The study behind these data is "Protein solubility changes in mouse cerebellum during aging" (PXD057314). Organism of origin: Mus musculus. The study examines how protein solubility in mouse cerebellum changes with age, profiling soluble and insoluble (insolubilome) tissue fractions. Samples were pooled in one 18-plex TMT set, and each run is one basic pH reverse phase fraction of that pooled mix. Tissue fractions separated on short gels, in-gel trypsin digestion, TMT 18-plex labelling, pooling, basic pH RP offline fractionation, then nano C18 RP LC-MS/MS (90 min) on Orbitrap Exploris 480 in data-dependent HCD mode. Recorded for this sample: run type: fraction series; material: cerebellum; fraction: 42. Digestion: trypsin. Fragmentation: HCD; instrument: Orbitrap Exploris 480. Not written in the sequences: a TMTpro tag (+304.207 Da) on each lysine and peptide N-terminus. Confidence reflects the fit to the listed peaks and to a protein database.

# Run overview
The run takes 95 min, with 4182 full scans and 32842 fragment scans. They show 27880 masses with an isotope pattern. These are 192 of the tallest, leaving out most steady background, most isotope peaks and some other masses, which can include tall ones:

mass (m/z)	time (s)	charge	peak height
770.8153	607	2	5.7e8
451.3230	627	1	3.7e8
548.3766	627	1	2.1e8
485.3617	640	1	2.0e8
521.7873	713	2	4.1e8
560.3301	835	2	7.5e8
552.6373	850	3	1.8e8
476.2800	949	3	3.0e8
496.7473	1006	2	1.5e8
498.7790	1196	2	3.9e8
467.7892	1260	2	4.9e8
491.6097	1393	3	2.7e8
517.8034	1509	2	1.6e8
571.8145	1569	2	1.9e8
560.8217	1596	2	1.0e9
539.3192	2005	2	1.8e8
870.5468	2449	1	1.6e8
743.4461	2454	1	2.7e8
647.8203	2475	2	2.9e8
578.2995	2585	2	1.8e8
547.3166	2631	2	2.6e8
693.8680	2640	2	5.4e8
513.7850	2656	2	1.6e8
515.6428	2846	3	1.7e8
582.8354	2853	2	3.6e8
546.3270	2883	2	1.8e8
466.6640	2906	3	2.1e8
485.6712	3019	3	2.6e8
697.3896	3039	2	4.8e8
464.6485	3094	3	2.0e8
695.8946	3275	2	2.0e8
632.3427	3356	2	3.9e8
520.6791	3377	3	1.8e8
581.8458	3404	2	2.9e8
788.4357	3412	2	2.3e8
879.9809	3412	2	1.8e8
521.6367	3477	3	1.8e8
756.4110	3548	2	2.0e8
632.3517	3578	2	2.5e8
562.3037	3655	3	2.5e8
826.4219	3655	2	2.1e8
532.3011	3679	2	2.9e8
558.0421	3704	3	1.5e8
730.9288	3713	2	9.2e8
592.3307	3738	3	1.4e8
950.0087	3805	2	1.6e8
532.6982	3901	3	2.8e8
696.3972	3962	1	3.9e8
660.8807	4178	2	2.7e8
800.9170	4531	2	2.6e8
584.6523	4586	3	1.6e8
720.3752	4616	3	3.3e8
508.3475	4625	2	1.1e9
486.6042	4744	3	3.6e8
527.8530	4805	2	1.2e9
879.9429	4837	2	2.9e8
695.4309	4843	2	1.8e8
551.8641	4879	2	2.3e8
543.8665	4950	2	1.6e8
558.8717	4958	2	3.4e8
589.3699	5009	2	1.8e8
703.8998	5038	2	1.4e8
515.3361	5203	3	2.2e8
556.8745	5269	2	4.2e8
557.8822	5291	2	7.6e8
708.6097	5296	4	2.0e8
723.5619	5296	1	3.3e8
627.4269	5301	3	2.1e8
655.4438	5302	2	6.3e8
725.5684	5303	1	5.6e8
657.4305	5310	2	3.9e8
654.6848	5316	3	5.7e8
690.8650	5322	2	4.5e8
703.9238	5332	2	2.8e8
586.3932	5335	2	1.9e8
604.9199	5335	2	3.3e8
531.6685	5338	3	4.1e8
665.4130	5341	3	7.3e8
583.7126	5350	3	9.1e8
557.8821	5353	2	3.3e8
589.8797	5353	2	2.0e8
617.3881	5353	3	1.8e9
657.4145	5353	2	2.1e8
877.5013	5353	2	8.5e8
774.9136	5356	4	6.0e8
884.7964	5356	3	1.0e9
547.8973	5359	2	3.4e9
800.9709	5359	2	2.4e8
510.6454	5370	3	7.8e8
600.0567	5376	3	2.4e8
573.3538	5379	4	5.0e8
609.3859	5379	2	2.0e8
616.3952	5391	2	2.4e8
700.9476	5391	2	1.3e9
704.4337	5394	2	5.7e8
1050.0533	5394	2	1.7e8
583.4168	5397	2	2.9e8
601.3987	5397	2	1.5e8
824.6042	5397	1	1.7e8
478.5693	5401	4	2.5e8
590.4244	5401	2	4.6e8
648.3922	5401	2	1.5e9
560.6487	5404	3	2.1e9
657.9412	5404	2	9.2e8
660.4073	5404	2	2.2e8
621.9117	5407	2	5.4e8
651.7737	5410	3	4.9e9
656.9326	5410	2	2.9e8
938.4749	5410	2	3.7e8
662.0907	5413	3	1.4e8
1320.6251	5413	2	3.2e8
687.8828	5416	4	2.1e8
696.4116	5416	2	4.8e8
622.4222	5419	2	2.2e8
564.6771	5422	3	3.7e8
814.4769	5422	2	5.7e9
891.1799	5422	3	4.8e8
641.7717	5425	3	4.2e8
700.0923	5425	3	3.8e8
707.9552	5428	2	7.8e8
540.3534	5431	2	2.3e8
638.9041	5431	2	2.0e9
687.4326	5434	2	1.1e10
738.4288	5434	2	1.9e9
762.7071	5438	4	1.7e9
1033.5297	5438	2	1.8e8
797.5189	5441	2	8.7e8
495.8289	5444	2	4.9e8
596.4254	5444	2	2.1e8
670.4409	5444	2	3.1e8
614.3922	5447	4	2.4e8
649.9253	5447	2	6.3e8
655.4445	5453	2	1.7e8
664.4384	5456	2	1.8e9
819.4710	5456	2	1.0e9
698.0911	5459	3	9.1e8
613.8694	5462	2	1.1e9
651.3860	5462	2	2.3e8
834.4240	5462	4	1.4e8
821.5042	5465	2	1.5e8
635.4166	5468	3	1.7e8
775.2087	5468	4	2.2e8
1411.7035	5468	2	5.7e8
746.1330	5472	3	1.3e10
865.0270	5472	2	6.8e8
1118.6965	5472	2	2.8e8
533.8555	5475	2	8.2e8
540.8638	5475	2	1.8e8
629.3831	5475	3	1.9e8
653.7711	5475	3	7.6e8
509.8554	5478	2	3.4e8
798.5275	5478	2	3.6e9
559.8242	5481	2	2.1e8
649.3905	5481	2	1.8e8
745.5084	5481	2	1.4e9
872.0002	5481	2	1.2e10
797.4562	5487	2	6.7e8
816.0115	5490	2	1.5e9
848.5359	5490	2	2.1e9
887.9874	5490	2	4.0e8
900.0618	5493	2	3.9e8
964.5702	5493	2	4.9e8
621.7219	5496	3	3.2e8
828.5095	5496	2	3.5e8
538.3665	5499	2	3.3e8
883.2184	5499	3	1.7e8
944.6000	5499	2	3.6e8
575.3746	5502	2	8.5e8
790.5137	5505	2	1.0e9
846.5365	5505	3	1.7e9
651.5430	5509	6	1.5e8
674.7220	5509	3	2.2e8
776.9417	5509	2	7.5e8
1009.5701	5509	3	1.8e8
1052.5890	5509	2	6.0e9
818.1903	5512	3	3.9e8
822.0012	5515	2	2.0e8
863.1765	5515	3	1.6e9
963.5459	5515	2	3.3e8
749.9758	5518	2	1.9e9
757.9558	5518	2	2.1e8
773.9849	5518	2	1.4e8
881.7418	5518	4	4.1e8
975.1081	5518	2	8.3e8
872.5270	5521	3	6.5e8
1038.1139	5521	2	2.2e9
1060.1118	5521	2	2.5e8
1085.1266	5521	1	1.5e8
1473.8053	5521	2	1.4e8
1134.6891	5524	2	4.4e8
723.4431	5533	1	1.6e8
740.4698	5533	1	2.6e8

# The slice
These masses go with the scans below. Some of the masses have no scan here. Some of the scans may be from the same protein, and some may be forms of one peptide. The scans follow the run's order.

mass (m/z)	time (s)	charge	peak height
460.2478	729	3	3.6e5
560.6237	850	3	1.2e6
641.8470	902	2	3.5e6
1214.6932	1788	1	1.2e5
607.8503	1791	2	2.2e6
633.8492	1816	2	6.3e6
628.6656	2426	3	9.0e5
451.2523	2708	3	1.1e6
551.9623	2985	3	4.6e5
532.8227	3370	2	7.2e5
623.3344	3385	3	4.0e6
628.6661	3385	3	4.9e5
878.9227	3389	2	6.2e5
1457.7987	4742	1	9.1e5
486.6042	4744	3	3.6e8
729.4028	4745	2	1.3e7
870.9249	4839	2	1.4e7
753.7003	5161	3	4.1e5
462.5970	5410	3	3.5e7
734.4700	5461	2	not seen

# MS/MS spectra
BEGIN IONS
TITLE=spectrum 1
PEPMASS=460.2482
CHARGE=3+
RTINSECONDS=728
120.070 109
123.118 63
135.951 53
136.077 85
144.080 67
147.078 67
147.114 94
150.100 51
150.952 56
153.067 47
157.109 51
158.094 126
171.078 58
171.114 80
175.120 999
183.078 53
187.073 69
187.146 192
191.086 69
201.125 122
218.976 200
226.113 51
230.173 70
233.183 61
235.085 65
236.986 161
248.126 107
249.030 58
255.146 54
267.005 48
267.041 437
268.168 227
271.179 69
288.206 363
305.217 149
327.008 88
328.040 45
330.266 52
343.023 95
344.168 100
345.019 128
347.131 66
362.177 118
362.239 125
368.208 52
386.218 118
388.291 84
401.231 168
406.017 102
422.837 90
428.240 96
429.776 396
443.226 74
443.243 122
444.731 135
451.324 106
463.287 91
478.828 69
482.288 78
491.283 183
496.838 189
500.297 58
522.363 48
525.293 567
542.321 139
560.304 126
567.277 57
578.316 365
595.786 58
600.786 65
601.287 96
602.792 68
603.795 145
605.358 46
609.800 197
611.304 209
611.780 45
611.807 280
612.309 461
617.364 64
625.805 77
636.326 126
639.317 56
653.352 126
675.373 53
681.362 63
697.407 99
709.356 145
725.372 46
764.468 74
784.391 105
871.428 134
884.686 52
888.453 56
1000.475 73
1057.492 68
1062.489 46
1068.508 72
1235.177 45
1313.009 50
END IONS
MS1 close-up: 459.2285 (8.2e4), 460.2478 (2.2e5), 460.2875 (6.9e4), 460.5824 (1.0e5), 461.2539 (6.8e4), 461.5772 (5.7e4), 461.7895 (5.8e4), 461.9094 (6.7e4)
Ions assigned:
- y1 +R, 175.120
- y4 +PNR, 542.321
- y7 +SMQ, 888.453
- y7^2+, 444.731
- b1 +G, 362.239
- b2 +E, 491.283
- b3 +S, 578.316
- b4 +M, 709.356
- y1-18, 157.109
- y1-17, 158.094
- y3-17, 428.240
- y4-17, 525.293
- y5-17, 653.352
- y6-17, 784.391
- y7-17, 871.428
- y8-17, 1000.475
- b3-18, 560.304
- a2, 463.287
- a4, 681.362
- internal PNR, 368.208
- tag ion, 305.217
Rank 1: GESMQPNRR (0.98)

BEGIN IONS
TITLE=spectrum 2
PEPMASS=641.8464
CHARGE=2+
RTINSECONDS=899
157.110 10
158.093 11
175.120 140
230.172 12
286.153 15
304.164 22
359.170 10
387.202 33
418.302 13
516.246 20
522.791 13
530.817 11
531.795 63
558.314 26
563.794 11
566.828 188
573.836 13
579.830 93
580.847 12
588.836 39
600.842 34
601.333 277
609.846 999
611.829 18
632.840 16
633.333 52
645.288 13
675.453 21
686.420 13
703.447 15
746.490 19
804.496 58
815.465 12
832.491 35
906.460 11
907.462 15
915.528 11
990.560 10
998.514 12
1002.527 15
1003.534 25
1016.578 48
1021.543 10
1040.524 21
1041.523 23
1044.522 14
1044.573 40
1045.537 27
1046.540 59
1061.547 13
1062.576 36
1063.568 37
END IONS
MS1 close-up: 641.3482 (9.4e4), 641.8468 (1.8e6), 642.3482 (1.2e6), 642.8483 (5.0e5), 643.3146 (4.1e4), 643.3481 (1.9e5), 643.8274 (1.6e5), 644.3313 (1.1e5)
Ions assigned:
- y1 +R, 175.120
- y2 +E, 304.164
- b1 +L, 418.302
- b3 +RE, 703.447
- b4 +E, 832.491
- y1-18, 157.110
- y1-17, 158.093
- y2-18, 286.153
- y3-64, 387.202
- y4-64, 516.246
- y5-64, 645.288
- b3-17, 686.420
- b4-17, 815.465
- b5-64, 915.528
- b6-64, 1044.573
- a3, 675.453
- a4, 804.496
- prec-64^2+, 609.846
- prec-18^2+, 632.840
- prec-17^2+, 633.333
Rank 1: LREEM(ox)ER (0.90)

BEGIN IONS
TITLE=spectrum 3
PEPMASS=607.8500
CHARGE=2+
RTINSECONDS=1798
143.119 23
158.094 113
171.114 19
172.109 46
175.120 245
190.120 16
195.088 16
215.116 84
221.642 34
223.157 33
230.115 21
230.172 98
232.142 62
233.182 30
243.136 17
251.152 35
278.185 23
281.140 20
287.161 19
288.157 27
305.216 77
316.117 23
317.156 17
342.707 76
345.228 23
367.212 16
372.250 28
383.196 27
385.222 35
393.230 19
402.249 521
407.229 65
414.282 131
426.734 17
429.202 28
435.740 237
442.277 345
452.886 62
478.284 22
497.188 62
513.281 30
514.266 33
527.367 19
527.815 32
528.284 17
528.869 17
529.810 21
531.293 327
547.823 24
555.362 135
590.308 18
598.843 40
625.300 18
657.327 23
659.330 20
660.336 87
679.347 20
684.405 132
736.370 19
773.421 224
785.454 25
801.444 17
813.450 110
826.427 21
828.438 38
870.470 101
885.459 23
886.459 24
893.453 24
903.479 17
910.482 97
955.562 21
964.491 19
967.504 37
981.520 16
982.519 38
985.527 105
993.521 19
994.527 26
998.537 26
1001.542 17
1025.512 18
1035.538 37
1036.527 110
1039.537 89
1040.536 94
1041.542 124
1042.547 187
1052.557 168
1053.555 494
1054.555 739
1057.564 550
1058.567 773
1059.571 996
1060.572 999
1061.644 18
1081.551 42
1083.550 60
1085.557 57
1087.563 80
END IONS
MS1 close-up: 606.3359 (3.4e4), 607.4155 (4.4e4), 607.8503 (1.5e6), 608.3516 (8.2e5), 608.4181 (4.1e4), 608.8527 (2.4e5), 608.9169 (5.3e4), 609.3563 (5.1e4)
Ions assigned:
- y1 +R, 175.120
- y2 +G, 232.142
- y3 +L, 345.228
- y4 +G, 402.249
- y5 +E, 531.293
- y6 +E, 660.336
- y7 +I, 773.421
- b1 +H, 442.277
- b2 +I, 555.362
- b3 +E, 684.405
- b4 +E, 813.450
- b4^2+, 407.229
- b5 +G, 870.470
- b5^2+, 435.740
- y1-17, 158.094
- y2-17, 215.116
- y4-17, 385.222
- y5-18, 513.281
- y5-17, 514.266
- b5-18^2+, 426.734
- a1, 414.282
- a2, 527.367
- a4, 785.454
- prec-18^2+, 598.843
- internal EEG, 316.117
- internal IEEG, 429.202
- tag ion, 305.216
Rank 1: HIEEGLGR (0.99)

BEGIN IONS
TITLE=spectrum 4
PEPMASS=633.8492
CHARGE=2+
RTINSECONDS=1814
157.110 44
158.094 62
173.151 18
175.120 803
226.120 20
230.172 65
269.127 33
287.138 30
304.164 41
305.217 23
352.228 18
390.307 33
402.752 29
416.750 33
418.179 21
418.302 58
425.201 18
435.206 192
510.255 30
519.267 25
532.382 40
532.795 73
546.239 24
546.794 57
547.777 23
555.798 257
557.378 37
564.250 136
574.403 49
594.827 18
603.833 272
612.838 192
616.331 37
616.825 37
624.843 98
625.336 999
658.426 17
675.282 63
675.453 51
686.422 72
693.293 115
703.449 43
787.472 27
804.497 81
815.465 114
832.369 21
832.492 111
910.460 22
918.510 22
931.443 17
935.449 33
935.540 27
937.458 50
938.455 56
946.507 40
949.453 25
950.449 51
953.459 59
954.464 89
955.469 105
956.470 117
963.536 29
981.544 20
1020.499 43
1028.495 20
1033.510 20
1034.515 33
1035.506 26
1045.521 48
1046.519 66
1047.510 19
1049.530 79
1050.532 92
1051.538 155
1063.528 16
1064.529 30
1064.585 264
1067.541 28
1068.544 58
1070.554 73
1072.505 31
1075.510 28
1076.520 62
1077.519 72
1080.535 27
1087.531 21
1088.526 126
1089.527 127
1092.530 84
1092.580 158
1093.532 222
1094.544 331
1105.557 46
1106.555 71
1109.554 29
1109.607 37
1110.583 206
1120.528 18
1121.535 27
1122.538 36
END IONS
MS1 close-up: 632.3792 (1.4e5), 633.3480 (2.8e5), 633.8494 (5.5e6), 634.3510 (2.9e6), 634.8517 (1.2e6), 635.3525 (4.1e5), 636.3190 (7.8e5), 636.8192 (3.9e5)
Relative to scan 2, the neutral mass is about 15.99 Da lighter. The peaks in common include scan 2's b1, b3, b4, y1 and y2.
Ions assigned:
- y1 +R, 175.120
- y2 +E, 304.164
- y3 +M, 435.206
- y4 +E, 564.250
- y5 +E, 693.293
- y6^2+ +R, 425.201
- b1 +L, 418.302
- b2 +R, 574.403
- b3 +E, 703.449
- b4 +E, 832.492
- b4^2+, 416.750
- b5 +M, 963.536
- b6 +E, 1092.580
- b6^2+, 546.794
- y1-18, 157.110
- y1-17, 158.094
- y2-17, 287.138
- y3-17, 418.179
- y4-18, 546.239
- y5-18, 675.282
- y6-17, 832.369
- b2-17, 557.378
- b3-17, 686.422
- b4-17, 815.465
- b5-17, 946.507
- a1, 390.307
- a3, 675.453
- a4, 804.497
- a5, 935.540
- a6, 1064.585
- prec-18^2+, 624.843
- prec-17^2+, 625.336
- tag ion, 305.217
Rank 1: LREEMER (0.99)

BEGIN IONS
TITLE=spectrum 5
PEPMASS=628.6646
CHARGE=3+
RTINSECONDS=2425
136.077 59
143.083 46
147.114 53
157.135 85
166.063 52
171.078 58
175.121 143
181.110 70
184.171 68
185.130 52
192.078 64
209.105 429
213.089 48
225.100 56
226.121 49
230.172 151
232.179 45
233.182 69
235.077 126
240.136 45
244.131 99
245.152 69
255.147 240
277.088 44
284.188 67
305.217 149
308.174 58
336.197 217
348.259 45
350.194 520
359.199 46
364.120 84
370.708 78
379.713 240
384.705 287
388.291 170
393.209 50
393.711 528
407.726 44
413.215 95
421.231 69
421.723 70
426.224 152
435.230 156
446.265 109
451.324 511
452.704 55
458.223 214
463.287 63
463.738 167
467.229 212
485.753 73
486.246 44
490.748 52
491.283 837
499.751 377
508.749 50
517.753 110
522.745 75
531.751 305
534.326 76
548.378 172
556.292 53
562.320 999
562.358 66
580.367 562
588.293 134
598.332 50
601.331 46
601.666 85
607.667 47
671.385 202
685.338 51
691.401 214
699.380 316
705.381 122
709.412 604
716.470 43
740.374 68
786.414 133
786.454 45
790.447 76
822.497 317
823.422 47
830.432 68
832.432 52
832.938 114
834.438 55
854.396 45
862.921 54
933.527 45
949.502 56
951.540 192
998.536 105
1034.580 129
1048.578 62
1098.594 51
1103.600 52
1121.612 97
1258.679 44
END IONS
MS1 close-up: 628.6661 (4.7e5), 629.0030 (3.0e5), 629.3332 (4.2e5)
Ions assigned:
- y1 +K, 451.324
- y2 +E, 580.367
- y3 +E, 709.412
- y4 +L, 822.497
- y5 +E, 951.540
- b2 +AD, 491.283
- b3 +A, 562.320
- b4 +H, 699.380
- b4^2+, 350.194
- b5 +S, 786.414
- b5^2+, 393.711
- b6^2+ +M(ox), 467.229
- b7^2+ +E, 531.751
- b8^2+ +L, 588.293
- y2-18, 562.358
- y3-18, 691.401
- y5-18, 933.527
- y6-64, 1034.580
- y7-64, 1121.612
- y8-64, 1258.679
- b5-18^2+, 384.705
- b6-18^2+, 458.223
- b7-18^2+, 522.745
- a1, 348.259
- a2, 463.287
- a3, 534.326
- a4, 671.385
- internal AH-28, 181.110
- internal AH, 209.105
- internal HS, 225.100
- internal SM(ox), 235.077
- internal M(ox)E, 277.088
- internal SM(ox)E, 364.120
- tag ion, 305.217
Rank 1: ADAHSM(ox)ELEEK (0.99)

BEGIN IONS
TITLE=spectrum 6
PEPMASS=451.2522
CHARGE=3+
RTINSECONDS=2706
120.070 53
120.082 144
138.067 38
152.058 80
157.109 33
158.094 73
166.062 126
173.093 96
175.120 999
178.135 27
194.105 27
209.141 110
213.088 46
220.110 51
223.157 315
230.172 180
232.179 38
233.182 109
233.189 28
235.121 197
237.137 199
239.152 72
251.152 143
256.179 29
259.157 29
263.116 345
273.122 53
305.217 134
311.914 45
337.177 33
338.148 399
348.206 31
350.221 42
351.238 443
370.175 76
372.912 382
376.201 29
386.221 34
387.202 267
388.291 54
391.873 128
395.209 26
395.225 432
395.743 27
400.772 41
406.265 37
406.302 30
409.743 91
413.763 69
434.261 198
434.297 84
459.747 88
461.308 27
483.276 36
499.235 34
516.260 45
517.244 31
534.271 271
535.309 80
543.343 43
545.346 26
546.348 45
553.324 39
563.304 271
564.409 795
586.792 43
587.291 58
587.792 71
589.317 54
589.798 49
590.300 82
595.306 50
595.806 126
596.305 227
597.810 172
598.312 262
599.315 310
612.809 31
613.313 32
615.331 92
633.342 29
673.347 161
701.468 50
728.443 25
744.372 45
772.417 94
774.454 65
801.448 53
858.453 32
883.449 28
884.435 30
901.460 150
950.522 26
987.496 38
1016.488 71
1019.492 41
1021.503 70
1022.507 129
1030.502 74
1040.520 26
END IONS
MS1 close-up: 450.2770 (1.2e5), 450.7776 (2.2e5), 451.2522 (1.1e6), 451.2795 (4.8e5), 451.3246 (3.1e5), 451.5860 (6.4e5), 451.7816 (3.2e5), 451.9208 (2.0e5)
Ions assigned:
- y1 +R, 175.120
- y3 +PD, 387.202
- y3^2+, 194.105
- y4 +F, 534.271
- y6^2+ +VR, 395.225
- y7^2+ +E, 459.747
- b1 +E, 434.261
- b2 +E, 563.304
- b4^2+ +VR, 409.743
- b5^2+ +F, 483.276
- b7^2+ +PD, 589.317
- y1-18, 157.109
- y1-17, 158.094
- y2-17, 273.122
- y3-17, 370.175
- y4-18, 516.260
- y4-17, 517.244
- y5-17, 673.347
- y5-17^2+, 337.177
- y6-17, 772.417
- y6-18^2+, 386.221
- y7-17, 901.460
- b4-17, 801.448
- a1, 406.265
- a2, 535.309
- imm F, 120.082
- tag ion, 305.217
Rank 1: EEVRFPDR (0.99)

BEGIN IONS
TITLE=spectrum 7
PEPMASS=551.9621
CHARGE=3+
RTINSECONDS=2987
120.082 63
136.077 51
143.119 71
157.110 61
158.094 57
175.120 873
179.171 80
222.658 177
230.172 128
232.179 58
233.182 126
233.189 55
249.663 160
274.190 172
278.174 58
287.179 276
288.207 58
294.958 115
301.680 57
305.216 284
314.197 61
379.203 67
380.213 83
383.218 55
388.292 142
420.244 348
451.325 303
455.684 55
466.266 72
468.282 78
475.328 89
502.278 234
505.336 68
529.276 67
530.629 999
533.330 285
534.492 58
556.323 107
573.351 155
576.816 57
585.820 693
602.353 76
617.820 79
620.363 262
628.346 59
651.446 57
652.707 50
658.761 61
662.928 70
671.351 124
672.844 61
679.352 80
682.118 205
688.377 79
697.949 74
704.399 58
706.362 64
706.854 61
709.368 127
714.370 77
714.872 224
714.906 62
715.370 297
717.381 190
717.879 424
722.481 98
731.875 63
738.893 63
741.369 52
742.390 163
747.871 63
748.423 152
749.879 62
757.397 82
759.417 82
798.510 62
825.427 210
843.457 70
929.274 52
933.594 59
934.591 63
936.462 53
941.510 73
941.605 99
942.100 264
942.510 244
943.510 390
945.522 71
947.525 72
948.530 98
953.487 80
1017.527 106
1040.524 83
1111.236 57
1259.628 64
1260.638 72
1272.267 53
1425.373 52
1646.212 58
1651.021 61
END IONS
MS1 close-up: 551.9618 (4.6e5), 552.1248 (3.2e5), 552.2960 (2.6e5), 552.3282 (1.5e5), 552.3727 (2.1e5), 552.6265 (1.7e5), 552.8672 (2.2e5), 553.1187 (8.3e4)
Ions assigned:
- y1 +R, 175.120
- y3^2+ +LR, 222.658
- y4 +E, 573.351
- y4^2+, 287.179
- y5 +D, 688.377
- y6 +A, 759.417
- y6^2+, 380.213
- y10^2+, 617.820
- b1 +D, 420.244
- b2 +L, 533.330
- b3 +S, 620.363
- b4 +Q, 748.423
- y1-18, 157.110
- y1-17, 158.094
- y2-17, 314.197
- y4-17, 556.323
- y4-18^2+, 278.174
- y5-17, 671.351
- y6-17, 742.390
- y10-64^2+, 585.820
- b3-18, 602.353
- b7-64, 1017.527
- b10-17^2+, 731.875
- a2, 505.336
- prec-64^3+, 530.629
- tag ion, 305.216
Rank 1: DLSQM(ox)ADELRR (0.99)

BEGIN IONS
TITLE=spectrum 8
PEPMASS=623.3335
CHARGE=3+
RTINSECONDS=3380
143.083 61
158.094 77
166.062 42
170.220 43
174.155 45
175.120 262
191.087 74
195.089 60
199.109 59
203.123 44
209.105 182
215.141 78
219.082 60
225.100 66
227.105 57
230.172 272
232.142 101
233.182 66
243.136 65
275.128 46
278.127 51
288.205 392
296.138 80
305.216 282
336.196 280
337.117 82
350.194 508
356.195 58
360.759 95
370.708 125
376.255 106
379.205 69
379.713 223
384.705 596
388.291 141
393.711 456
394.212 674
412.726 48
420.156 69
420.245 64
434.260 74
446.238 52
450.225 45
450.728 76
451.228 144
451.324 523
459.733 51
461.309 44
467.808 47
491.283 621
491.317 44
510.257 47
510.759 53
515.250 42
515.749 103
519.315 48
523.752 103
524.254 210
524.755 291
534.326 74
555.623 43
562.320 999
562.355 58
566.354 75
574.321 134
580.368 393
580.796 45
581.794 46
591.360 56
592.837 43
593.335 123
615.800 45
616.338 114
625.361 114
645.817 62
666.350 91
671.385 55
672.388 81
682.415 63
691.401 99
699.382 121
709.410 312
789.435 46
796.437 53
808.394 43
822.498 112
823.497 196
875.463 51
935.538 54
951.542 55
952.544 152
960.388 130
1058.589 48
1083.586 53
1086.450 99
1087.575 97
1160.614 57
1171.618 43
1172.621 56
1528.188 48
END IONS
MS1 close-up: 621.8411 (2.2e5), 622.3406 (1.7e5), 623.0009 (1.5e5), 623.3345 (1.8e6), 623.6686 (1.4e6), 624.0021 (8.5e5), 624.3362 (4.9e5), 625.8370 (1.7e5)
Against scan 5, this peptide measures about 15.99 Da lighter. Shared peaks include that scan's b4, b4^2+, b5^2+, y1, y2, y3, y4 and y5. Shifted by that mass, divided by the ion's charge: that scan's b7^2+ to 523.752.
Ions assigned:
- y1 +K, 451.324
- y2 +E, 580.368
- y3 +E, 709.410
- y4 +L, 822.498
- y5 +E, 951.542
- b1 +A, 376.255
- b2 +D, 491.283
- b3 +A, 562.320
- b4 +H, 699.382
- b4^2+, 350.194
- b5^2+ +S, 393.711
- b7^2+ +ME, 523.752
- y2-18, 562.355
- y3-18, 691.401
- b5-18^2+, 384.705
- b6-18^2+, 450.225
- a3, 534.326
- a4, 671.385
- internal AHS-18, 278.127
- internal AHS, 296.138
- tag ion, 305.216
Rank 1: ADAHSMELEEK (0.99)

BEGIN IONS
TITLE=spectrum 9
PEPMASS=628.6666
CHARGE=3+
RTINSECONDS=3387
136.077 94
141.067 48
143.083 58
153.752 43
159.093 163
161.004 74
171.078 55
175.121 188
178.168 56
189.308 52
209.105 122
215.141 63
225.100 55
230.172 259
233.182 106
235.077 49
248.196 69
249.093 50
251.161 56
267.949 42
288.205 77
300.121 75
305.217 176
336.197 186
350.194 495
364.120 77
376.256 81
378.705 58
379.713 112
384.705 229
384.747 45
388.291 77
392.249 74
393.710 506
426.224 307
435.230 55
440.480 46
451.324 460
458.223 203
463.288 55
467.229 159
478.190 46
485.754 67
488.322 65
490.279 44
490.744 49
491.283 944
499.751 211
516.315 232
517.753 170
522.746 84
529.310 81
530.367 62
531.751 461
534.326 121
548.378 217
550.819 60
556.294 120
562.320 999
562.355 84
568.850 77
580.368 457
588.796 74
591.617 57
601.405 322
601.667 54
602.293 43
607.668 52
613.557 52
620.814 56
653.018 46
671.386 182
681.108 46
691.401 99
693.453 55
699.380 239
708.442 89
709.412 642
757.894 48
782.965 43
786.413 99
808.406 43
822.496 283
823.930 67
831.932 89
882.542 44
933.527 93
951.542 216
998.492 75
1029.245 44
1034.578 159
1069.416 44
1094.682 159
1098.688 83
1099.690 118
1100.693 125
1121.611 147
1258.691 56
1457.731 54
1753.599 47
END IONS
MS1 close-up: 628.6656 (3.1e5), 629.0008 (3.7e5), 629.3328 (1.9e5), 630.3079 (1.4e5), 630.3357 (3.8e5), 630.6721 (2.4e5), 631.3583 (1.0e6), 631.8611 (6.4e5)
The same precursor as scan 5, but 16 min later. The peaks in common include that scan's b5^2+, b6^2+, b7^2+, y1, y2, y3, y4 and y5.
Ions assigned:
- y1 +K, 451.324
- y2 +E, 580.368
- y3 +E, 709.412
- y4 +L, 822.496
- y5 +E, 951.542
- b1 +A, 376.256
- b2 +D, 491.283
- b3 +A, 562.320
- b4 +H, 699.380
- b4^2+, 350.194
- b5 +S, 786.413
- b5^2+, 393.710
- b6^2+ +M(ox), 467.229
- b7^2+ +E, 531.751
- y2-18, 562.355
- y3-18, 691.401
- y5-18, 933.527
- y6-64, 1034.578
- y7-64, 1121.611
- b5-18^2+, 384.705
- b6-18^2+, 458.223
- b7-64, 998.492
- b7-18^2+, 522.746
- a2, 463.288
- a3, 534.326
- a4, 671.386
- internal AH, 209.105
- internal HS, 225.100
- internal SM(ox), 235.077
- internal SM(ox)E, 364.120
- tag ion, 305.217
Rank 1: ADAHSM(ox)ELEEK (0.99)

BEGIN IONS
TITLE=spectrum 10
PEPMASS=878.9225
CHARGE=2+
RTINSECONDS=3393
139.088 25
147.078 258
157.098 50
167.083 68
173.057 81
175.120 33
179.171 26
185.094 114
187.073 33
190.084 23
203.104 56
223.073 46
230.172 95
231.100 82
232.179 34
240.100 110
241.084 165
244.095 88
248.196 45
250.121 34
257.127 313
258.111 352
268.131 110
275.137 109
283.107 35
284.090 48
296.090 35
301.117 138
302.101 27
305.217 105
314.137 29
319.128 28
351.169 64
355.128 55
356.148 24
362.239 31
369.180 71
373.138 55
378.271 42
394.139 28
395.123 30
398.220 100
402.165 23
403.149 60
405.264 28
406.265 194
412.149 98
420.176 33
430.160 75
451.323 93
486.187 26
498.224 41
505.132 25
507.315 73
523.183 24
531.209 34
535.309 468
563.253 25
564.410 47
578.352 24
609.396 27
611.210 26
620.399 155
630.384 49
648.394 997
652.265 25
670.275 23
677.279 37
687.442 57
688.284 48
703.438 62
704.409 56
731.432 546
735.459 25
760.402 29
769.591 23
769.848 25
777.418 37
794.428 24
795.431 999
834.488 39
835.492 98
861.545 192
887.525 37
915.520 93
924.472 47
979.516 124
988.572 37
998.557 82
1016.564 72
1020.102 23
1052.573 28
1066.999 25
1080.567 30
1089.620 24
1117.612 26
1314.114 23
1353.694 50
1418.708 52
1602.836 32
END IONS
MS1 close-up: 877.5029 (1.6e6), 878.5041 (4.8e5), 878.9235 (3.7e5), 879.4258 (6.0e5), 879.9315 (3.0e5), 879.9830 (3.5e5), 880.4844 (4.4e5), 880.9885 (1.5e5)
Ions assigned:
- y1 +Q, 147.078
- y2 +Q, 275.137
- y6, 677.279
- b1 +T, 406.265
- b2 +E, 535.309
- b3 +L, 648.394
- b4 +M(ox), 795.431
- b6 +PS, 979.516
- b7 +T, 1080.567
- y2-18, 257.127
- y2-17, 258.111
- y3-17, 373.138
- y4-17, 430.160
- b3-18, 630.384
- b4-64, 731.432
- b4-18, 777.418
- b6-64, 915.520
- b7-64, 1016.564
- b8-64, 1117.612
- b11-64, 1418.708
- a1, 378.271
- a2, 507.315
- a3, 620.399
- a7, 1052.573
- internal PS-28, 157.098
- internal PS-18, 167.083
- internal GD, 173.057
- internal PS, 185.094
- internal EG, 187.073
- internal TT, 203.104
- internal TE, 231.100
- internal DQ, 244.095
- internal EGD-18, 284.090
- internal GDQ, 301.117
- internal EGD, 302.101
- internal TEGD, 403.149
- tag ion, 305.217
Rank 1: TELM(ox)PSTTEGDQQ (0.99)

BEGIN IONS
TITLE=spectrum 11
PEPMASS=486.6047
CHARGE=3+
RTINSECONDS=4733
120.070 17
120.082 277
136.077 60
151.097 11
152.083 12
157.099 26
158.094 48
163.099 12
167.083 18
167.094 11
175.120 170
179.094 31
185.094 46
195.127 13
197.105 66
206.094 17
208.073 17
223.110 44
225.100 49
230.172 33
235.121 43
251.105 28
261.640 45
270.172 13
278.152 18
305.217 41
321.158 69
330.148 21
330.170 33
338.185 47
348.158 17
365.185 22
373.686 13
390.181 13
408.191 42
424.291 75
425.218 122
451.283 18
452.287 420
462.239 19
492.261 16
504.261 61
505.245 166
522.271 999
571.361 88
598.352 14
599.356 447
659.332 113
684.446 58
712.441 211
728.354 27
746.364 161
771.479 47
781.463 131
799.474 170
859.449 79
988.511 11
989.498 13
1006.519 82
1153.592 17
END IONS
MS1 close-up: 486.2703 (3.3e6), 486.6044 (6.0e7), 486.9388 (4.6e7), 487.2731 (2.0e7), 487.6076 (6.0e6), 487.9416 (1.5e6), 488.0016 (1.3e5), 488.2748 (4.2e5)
Ions assigned:
- y1 +R, 175.120
- y2 +Y, 338.185
- y3 +S, 425.218
- y4 +P, 522.271
- y4^2+, 261.640
- y5 +H, 659.332
- y5^2+, 330.170
- y6 +S, 746.364
- y6^2+, 373.686
- y7 +L, 859.449
- y8 +F, 1006.519
- b1 +F, 452.287
- b2 +F, 599.356
- b3 +L, 712.441
- b4 +S, 799.474
- y1-17, 158.094
- y2-17, 321.158
- y3-17, 408.191
- y4-18, 504.261
- y4-17, 505.245
- y6-18, 728.354
- y8-18, 988.511
- y8-17, 989.498
- b4-18, 781.463
- a1, 424.291
- a2, 571.361
- a3, 684.446
- a4, 771.479
- internal PS-28, 157.099
- internal PS-18, 167.083
- internal PS, 185.094
- internal SH-28, 197.105
- internal SY-28, 223.110
- internal SH, 225.100
- internal HP, 235.121
- internal SY, 251.105
- internal PSY-18, 330.148
- internal PSY, 348.158
- imm F, 120.082
- imm Y, 136.077
- tag ion, 305.217
Rank 1: FFLSHPSYR (0.99)

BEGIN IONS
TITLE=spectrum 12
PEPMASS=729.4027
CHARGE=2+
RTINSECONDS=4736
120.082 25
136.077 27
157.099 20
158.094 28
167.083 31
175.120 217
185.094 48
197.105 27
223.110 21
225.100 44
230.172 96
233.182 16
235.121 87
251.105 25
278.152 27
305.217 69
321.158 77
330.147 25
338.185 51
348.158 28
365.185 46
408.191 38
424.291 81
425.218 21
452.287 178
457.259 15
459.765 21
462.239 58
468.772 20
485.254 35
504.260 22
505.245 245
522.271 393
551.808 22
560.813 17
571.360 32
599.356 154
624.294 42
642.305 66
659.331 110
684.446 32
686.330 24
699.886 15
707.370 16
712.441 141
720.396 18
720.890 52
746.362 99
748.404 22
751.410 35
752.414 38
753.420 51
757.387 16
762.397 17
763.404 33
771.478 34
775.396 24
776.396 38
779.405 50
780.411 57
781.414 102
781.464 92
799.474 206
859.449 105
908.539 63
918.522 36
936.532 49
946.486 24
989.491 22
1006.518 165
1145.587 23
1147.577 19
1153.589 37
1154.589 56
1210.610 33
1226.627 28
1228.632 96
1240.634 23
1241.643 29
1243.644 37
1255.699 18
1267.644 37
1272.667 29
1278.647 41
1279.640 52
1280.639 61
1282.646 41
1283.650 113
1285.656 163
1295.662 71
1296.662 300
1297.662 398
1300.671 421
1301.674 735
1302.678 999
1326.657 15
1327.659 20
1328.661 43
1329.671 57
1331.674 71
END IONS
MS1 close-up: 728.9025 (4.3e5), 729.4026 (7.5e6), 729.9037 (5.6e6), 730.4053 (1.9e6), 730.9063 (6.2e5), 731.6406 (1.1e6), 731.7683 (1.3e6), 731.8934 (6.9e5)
Same neutral mass as scan 11, in a different charge state and at about the same time. Shared peaks include scan 11's y1, y2, y3, y4, y5, y6, y7 and y8.
Ions assigned:
- y1 +R, 175.120
- y2 +Y, 338.185
- y3 +S, 425.218
- y4 +P, 522.271
- y5 +H, 659.331
- y6 +S, 746.362
- y7 +L, 859.449
- y8 +F, 1006.518
- b1 +F, 452.287
- b2 +F, 599.356
- b3 +L, 712.441
- b4 +S, 799.474
- b5 +H, 936.532
- b5^2+, 468.772
- b7^2+ +PS, 560.813
- y1-17, 158.094
- y2-17, 321.158
- y3-17, 408.191
- y4-18, 504.260
- y4-17, 505.245
- y5-17, 642.305
- y8-17, 989.491
- b4-18, 781.464
- b5-18, 918.522
- b5-18^2+, 459.765
- b7-18^2+, 551.808
- a1, 424.291
- a2, 571.360
- a3, 684.446
- a4, 771.478
- a5, 908.539
- prec-18^2+, 720.396
- prec-17^2+, 720.890
- internal PSY-18, 330.147
- internal PSY, 348.158
- internal FLSH, 485.254
- imm F, 120.082
- imm Y, 136.077
- tag ion, 305.217
Rank 1: FFLSHPSYR (0.99)

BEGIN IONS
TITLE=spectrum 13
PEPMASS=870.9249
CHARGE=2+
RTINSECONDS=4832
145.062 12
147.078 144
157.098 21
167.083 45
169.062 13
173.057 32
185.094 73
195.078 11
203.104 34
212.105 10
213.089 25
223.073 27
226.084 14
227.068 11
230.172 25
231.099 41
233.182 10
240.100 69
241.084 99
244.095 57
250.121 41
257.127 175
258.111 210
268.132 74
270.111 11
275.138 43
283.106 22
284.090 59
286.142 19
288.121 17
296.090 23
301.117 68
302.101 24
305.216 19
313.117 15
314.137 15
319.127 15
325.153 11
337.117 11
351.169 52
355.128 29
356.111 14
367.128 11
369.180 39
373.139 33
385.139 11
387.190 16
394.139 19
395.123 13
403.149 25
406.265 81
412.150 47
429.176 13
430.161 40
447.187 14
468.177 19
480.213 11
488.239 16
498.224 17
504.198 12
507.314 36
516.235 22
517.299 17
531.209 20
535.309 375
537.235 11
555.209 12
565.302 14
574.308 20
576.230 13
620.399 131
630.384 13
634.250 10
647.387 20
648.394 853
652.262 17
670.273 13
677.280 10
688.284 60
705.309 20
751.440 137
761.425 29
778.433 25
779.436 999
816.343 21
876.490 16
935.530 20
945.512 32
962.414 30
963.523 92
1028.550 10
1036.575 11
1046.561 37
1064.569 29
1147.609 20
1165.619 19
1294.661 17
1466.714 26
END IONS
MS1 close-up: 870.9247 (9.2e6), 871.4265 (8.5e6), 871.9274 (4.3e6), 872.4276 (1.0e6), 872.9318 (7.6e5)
Relative to scan 10, this peptide measures about 16.00 Da lighter. Shared peaks include scan 10's b1, b2, b3, y1, y2 and y6. Shifted by that mass: that scan's b4 to 779.436, b6 to 963.523, b7 to 1064.569.
Ions assigned:
- y1 +Q, 147.078
- y2 +Q, 275.138
- y4 +GD, 447.187
- y5 +E, 576.230
- y6 +T, 677.280
- y9 +PST, 962.414
- b1 +T, 406.265
- b2 +E, 535.309
- b3 +L, 648.394
- b4 +M, 779.436
- b5 +P, 876.490
- b6 +S, 963.523
- b7 +T, 1064.569
- b8 +T, 1165.619
- b9 +E, 1294.661
- b11 +GD, 1466.714
- y2-18, 257.127
- y2-17, 258.111
- y3-17, 373.139
- y4-18, 429.176
- y4-17, 430.161
- b2-18, 517.299
- b3-18, 630.384
- b4-18, 761.425
- b6-18, 945.512
- b7-18, 1046.561
- b8-18, 1147.609
- a2, 507.314
- a3, 620.399
- a4, 751.440
- a6, 935.530
- a7, 1036.575
- internal GD-28, 145.062
- internal PS-28, 157.098
- internal PS-18, 167.083
- internal GD, 173.057
- internal PS, 185.094
- internal TT, 203.104
- internal TE-18, 213.089
- internal TE, 231.099
- internal DQ, 244.095
- internal PST-18, 268.132
- internal TEG-18, 270.111
- internal EGD-18, 284.090
- internal PST, 286.142
- internal TEG, 288.121
- internal GDQ, 301.117
- internal EGD, 302.101
- internal PSTT, 387.190
- internal TEGD, 403.149
- internal PSTTE, 516.235
- tag ion, 305.216
Rank 1: TELMPSTTEGDQQ (0.99)

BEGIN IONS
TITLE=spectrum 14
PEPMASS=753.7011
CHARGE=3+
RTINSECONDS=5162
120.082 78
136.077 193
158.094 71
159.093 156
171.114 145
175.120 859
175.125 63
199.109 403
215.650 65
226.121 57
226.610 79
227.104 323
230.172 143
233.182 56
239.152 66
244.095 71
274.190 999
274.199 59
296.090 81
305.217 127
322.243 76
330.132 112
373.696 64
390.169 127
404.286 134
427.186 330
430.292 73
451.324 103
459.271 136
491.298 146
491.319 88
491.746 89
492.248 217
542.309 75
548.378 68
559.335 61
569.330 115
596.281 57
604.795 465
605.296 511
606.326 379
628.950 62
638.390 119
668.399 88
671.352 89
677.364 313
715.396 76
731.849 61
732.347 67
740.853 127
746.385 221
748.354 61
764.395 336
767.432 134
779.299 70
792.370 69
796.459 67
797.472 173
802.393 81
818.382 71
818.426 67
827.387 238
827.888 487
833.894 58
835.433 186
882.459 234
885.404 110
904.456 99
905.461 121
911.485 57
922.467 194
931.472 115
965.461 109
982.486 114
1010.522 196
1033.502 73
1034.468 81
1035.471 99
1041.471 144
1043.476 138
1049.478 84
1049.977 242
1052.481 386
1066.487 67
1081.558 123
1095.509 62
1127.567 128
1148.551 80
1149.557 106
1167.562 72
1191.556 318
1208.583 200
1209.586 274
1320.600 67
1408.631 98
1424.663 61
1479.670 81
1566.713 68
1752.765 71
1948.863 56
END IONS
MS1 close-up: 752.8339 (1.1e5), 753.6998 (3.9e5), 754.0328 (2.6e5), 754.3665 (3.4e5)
Ions assigned:
- y1 +R, 175.120
- y3 +VR, 430.292
- y3^2+, 215.650
- y4 +E, 559.335
- y7 +YME, 982.486
- y7^2+, 491.746
- y9 +PE, 1208.583
- y9^2+, 604.795
- y11 +SE, 1424.663
- y12^2+ +A, 748.354
- y14^2+ +AS, 827.387
- b1 +W, 491.298
- b2 +D, 606.326
- b3 +A, 677.364
- b4 +S, 764.395
- b5 +A, 835.433
- b6 +S, 922.467
- y1-17, 158.094
- y4-17, 542.309
- y5-17, 671.352
- y6-17, 802.393
- y7-17, 965.461
- y9-17, 1191.556
- y9-17^2+, 596.281
- y10-17, 1320.600
- y14-18^2+, 818.382
- b4-18, 746.385
- b6-18, 904.456
- b7-18, 1033.502
- b15-17^2+, 1034.468
- internal PEY, 390.169
- internal PEYMEE, 779.299
- imm Y, 136.077
- imm W, 159.093
- tag ion, 305.217
- y9^2+ isotope, 605.296
- y9 isotope, 1209.586
Rank 1: WDASASEPEYMEEVRR (0.99)

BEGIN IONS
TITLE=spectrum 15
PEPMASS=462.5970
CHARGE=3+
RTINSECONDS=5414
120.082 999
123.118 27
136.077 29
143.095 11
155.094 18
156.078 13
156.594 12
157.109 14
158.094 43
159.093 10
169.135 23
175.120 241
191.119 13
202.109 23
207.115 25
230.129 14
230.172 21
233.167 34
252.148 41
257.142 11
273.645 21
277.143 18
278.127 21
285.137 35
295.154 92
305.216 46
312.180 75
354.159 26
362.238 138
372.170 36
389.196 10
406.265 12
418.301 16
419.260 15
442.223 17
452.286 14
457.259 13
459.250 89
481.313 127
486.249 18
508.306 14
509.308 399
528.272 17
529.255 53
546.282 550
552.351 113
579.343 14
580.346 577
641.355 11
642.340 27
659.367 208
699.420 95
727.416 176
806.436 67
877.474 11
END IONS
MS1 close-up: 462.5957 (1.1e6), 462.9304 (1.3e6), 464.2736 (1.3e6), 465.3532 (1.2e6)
Ions assigned:
- y1 +R, 175.120
- y2 +H, 312.180
- y2^2+, 156.594
- y3 +F, 459.250
- y3^2+, 230.129
- y4 +S, 546.282
- y4^2+, 273.645
- y5 +I, 659.367
- y6 +F, 806.436
- y7 +A, 877.474
- b1 +G, 362.238
- b2 +F, 509.308
- b3 +A, 580.346
- b4 +F, 727.416
- y1-18, 157.109
- y1-17, 158.094
- y2-17, 295.154
- y3-17, 442.223
- y4-18, 528.272
- y4-17, 529.255
- y5-18, 641.355
- y5-17, 642.340
- a2, 481.313
- a3, 552.351
- a4, 699.420
- internal FH-28, 257.142
- internal FH, 285.137
- internal SFH-18, 354.159
- internal SFH, 372.170
- imm F, 120.082
- tag ion, 305.216
Rank 1: GFAFISFHR (0.99)

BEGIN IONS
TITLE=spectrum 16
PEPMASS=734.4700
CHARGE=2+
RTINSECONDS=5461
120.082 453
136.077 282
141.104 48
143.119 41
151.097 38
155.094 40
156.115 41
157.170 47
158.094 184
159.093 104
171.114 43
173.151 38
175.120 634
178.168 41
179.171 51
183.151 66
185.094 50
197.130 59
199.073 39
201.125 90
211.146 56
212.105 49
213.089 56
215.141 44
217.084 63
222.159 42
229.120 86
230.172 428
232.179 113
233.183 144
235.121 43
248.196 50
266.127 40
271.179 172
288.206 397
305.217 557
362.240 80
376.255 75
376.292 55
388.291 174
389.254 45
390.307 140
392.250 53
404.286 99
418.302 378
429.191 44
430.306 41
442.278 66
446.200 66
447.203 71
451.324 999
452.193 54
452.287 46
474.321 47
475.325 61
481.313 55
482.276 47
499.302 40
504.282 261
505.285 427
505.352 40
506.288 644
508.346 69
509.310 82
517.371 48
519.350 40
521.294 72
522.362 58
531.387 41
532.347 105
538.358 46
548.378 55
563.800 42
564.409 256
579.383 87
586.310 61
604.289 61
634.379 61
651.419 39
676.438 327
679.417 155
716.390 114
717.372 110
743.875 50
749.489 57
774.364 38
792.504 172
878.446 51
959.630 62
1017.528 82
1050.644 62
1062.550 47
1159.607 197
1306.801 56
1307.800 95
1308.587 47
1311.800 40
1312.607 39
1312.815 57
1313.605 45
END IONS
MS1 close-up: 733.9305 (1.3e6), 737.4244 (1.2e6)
Ions assigned:
- y1 +K, 451.324
- y2 +Q, 579.383
- y3 +P, 676.438
- y6 +NFL, 1050.644
- b1 +L, 418.302
- b2 +N, 532.347
- b3 +F, 679.417
- b4 +L, 792.504
- a1, 390.307
- a3, 651.419
- imm F, 120.082
- tag ion, 305.217
Rank 1: LNFLPQK (0.95)

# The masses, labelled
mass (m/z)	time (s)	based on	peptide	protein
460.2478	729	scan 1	GESMQPNRR	Eif3g
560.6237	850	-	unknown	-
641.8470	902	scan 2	LREEM(ox)ER	Dnm1 (or a close relative)
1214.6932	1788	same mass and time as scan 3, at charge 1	HIEEGLGR	Mfn2
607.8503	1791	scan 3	HIEEGLGR	Mfn2
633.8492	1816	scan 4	LREEMER	Dnm1 (or a close relative)
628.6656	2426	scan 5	ADAHSM(ox)ELEEK	Chgb
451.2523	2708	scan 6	EEVRFPDR	Chgb
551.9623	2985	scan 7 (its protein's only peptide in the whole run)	DLSQM(ox)ADELRR	Naa12 (rests on one peptide)
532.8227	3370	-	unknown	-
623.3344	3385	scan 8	ADAHSMELEEK	Chgb
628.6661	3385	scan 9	ADAHSM(ox)ELEEK	Chgb
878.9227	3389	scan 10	TELM(ox)PSTTEGDQQ	Cmtm5
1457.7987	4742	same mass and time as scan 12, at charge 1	FFLSHPSYR	Dnm1
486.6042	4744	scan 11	FFLSHPSYR	Dnm1
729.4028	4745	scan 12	FFLSHPSYR	Dnm1
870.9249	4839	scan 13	TELMPSTTEGDQQ	Cmtm5
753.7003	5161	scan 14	WDASASEPEYMEEVRR	Mfn2
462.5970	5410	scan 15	GFAFISFHR	Eif3g
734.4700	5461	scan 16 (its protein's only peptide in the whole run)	LNFLPQK	Bop1 (rests on one peptide)

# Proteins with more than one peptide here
- Scans 1 and 15: 2 peptides of Eukaryotic translation initiation factor 3 subunit G (Eif3g, Q9Z1D1). These scans cover residues 226-234 and 281-289 of its 320 residues.
- Scans 2, 4, 11 and 12: 2 peptides of Dynamin-1 (Dnm1, P39053). These scans cover residues 258-266 and 452-458 of its 867 residues. 1 of the peptides could also come from a close relative.
- Scans 3 and 14: 2 peptides of Mitofusin-2 (Mfn2, Q80U63). These scans cover residues 260-275 and 469-476 of its 757 residues.
- Scans 5, 6, 8 and 9: 2 peptides of Secretogranin-1 (Chgb, P16014). These scans cover residues 216-226 and 495-502 of its 677 residues.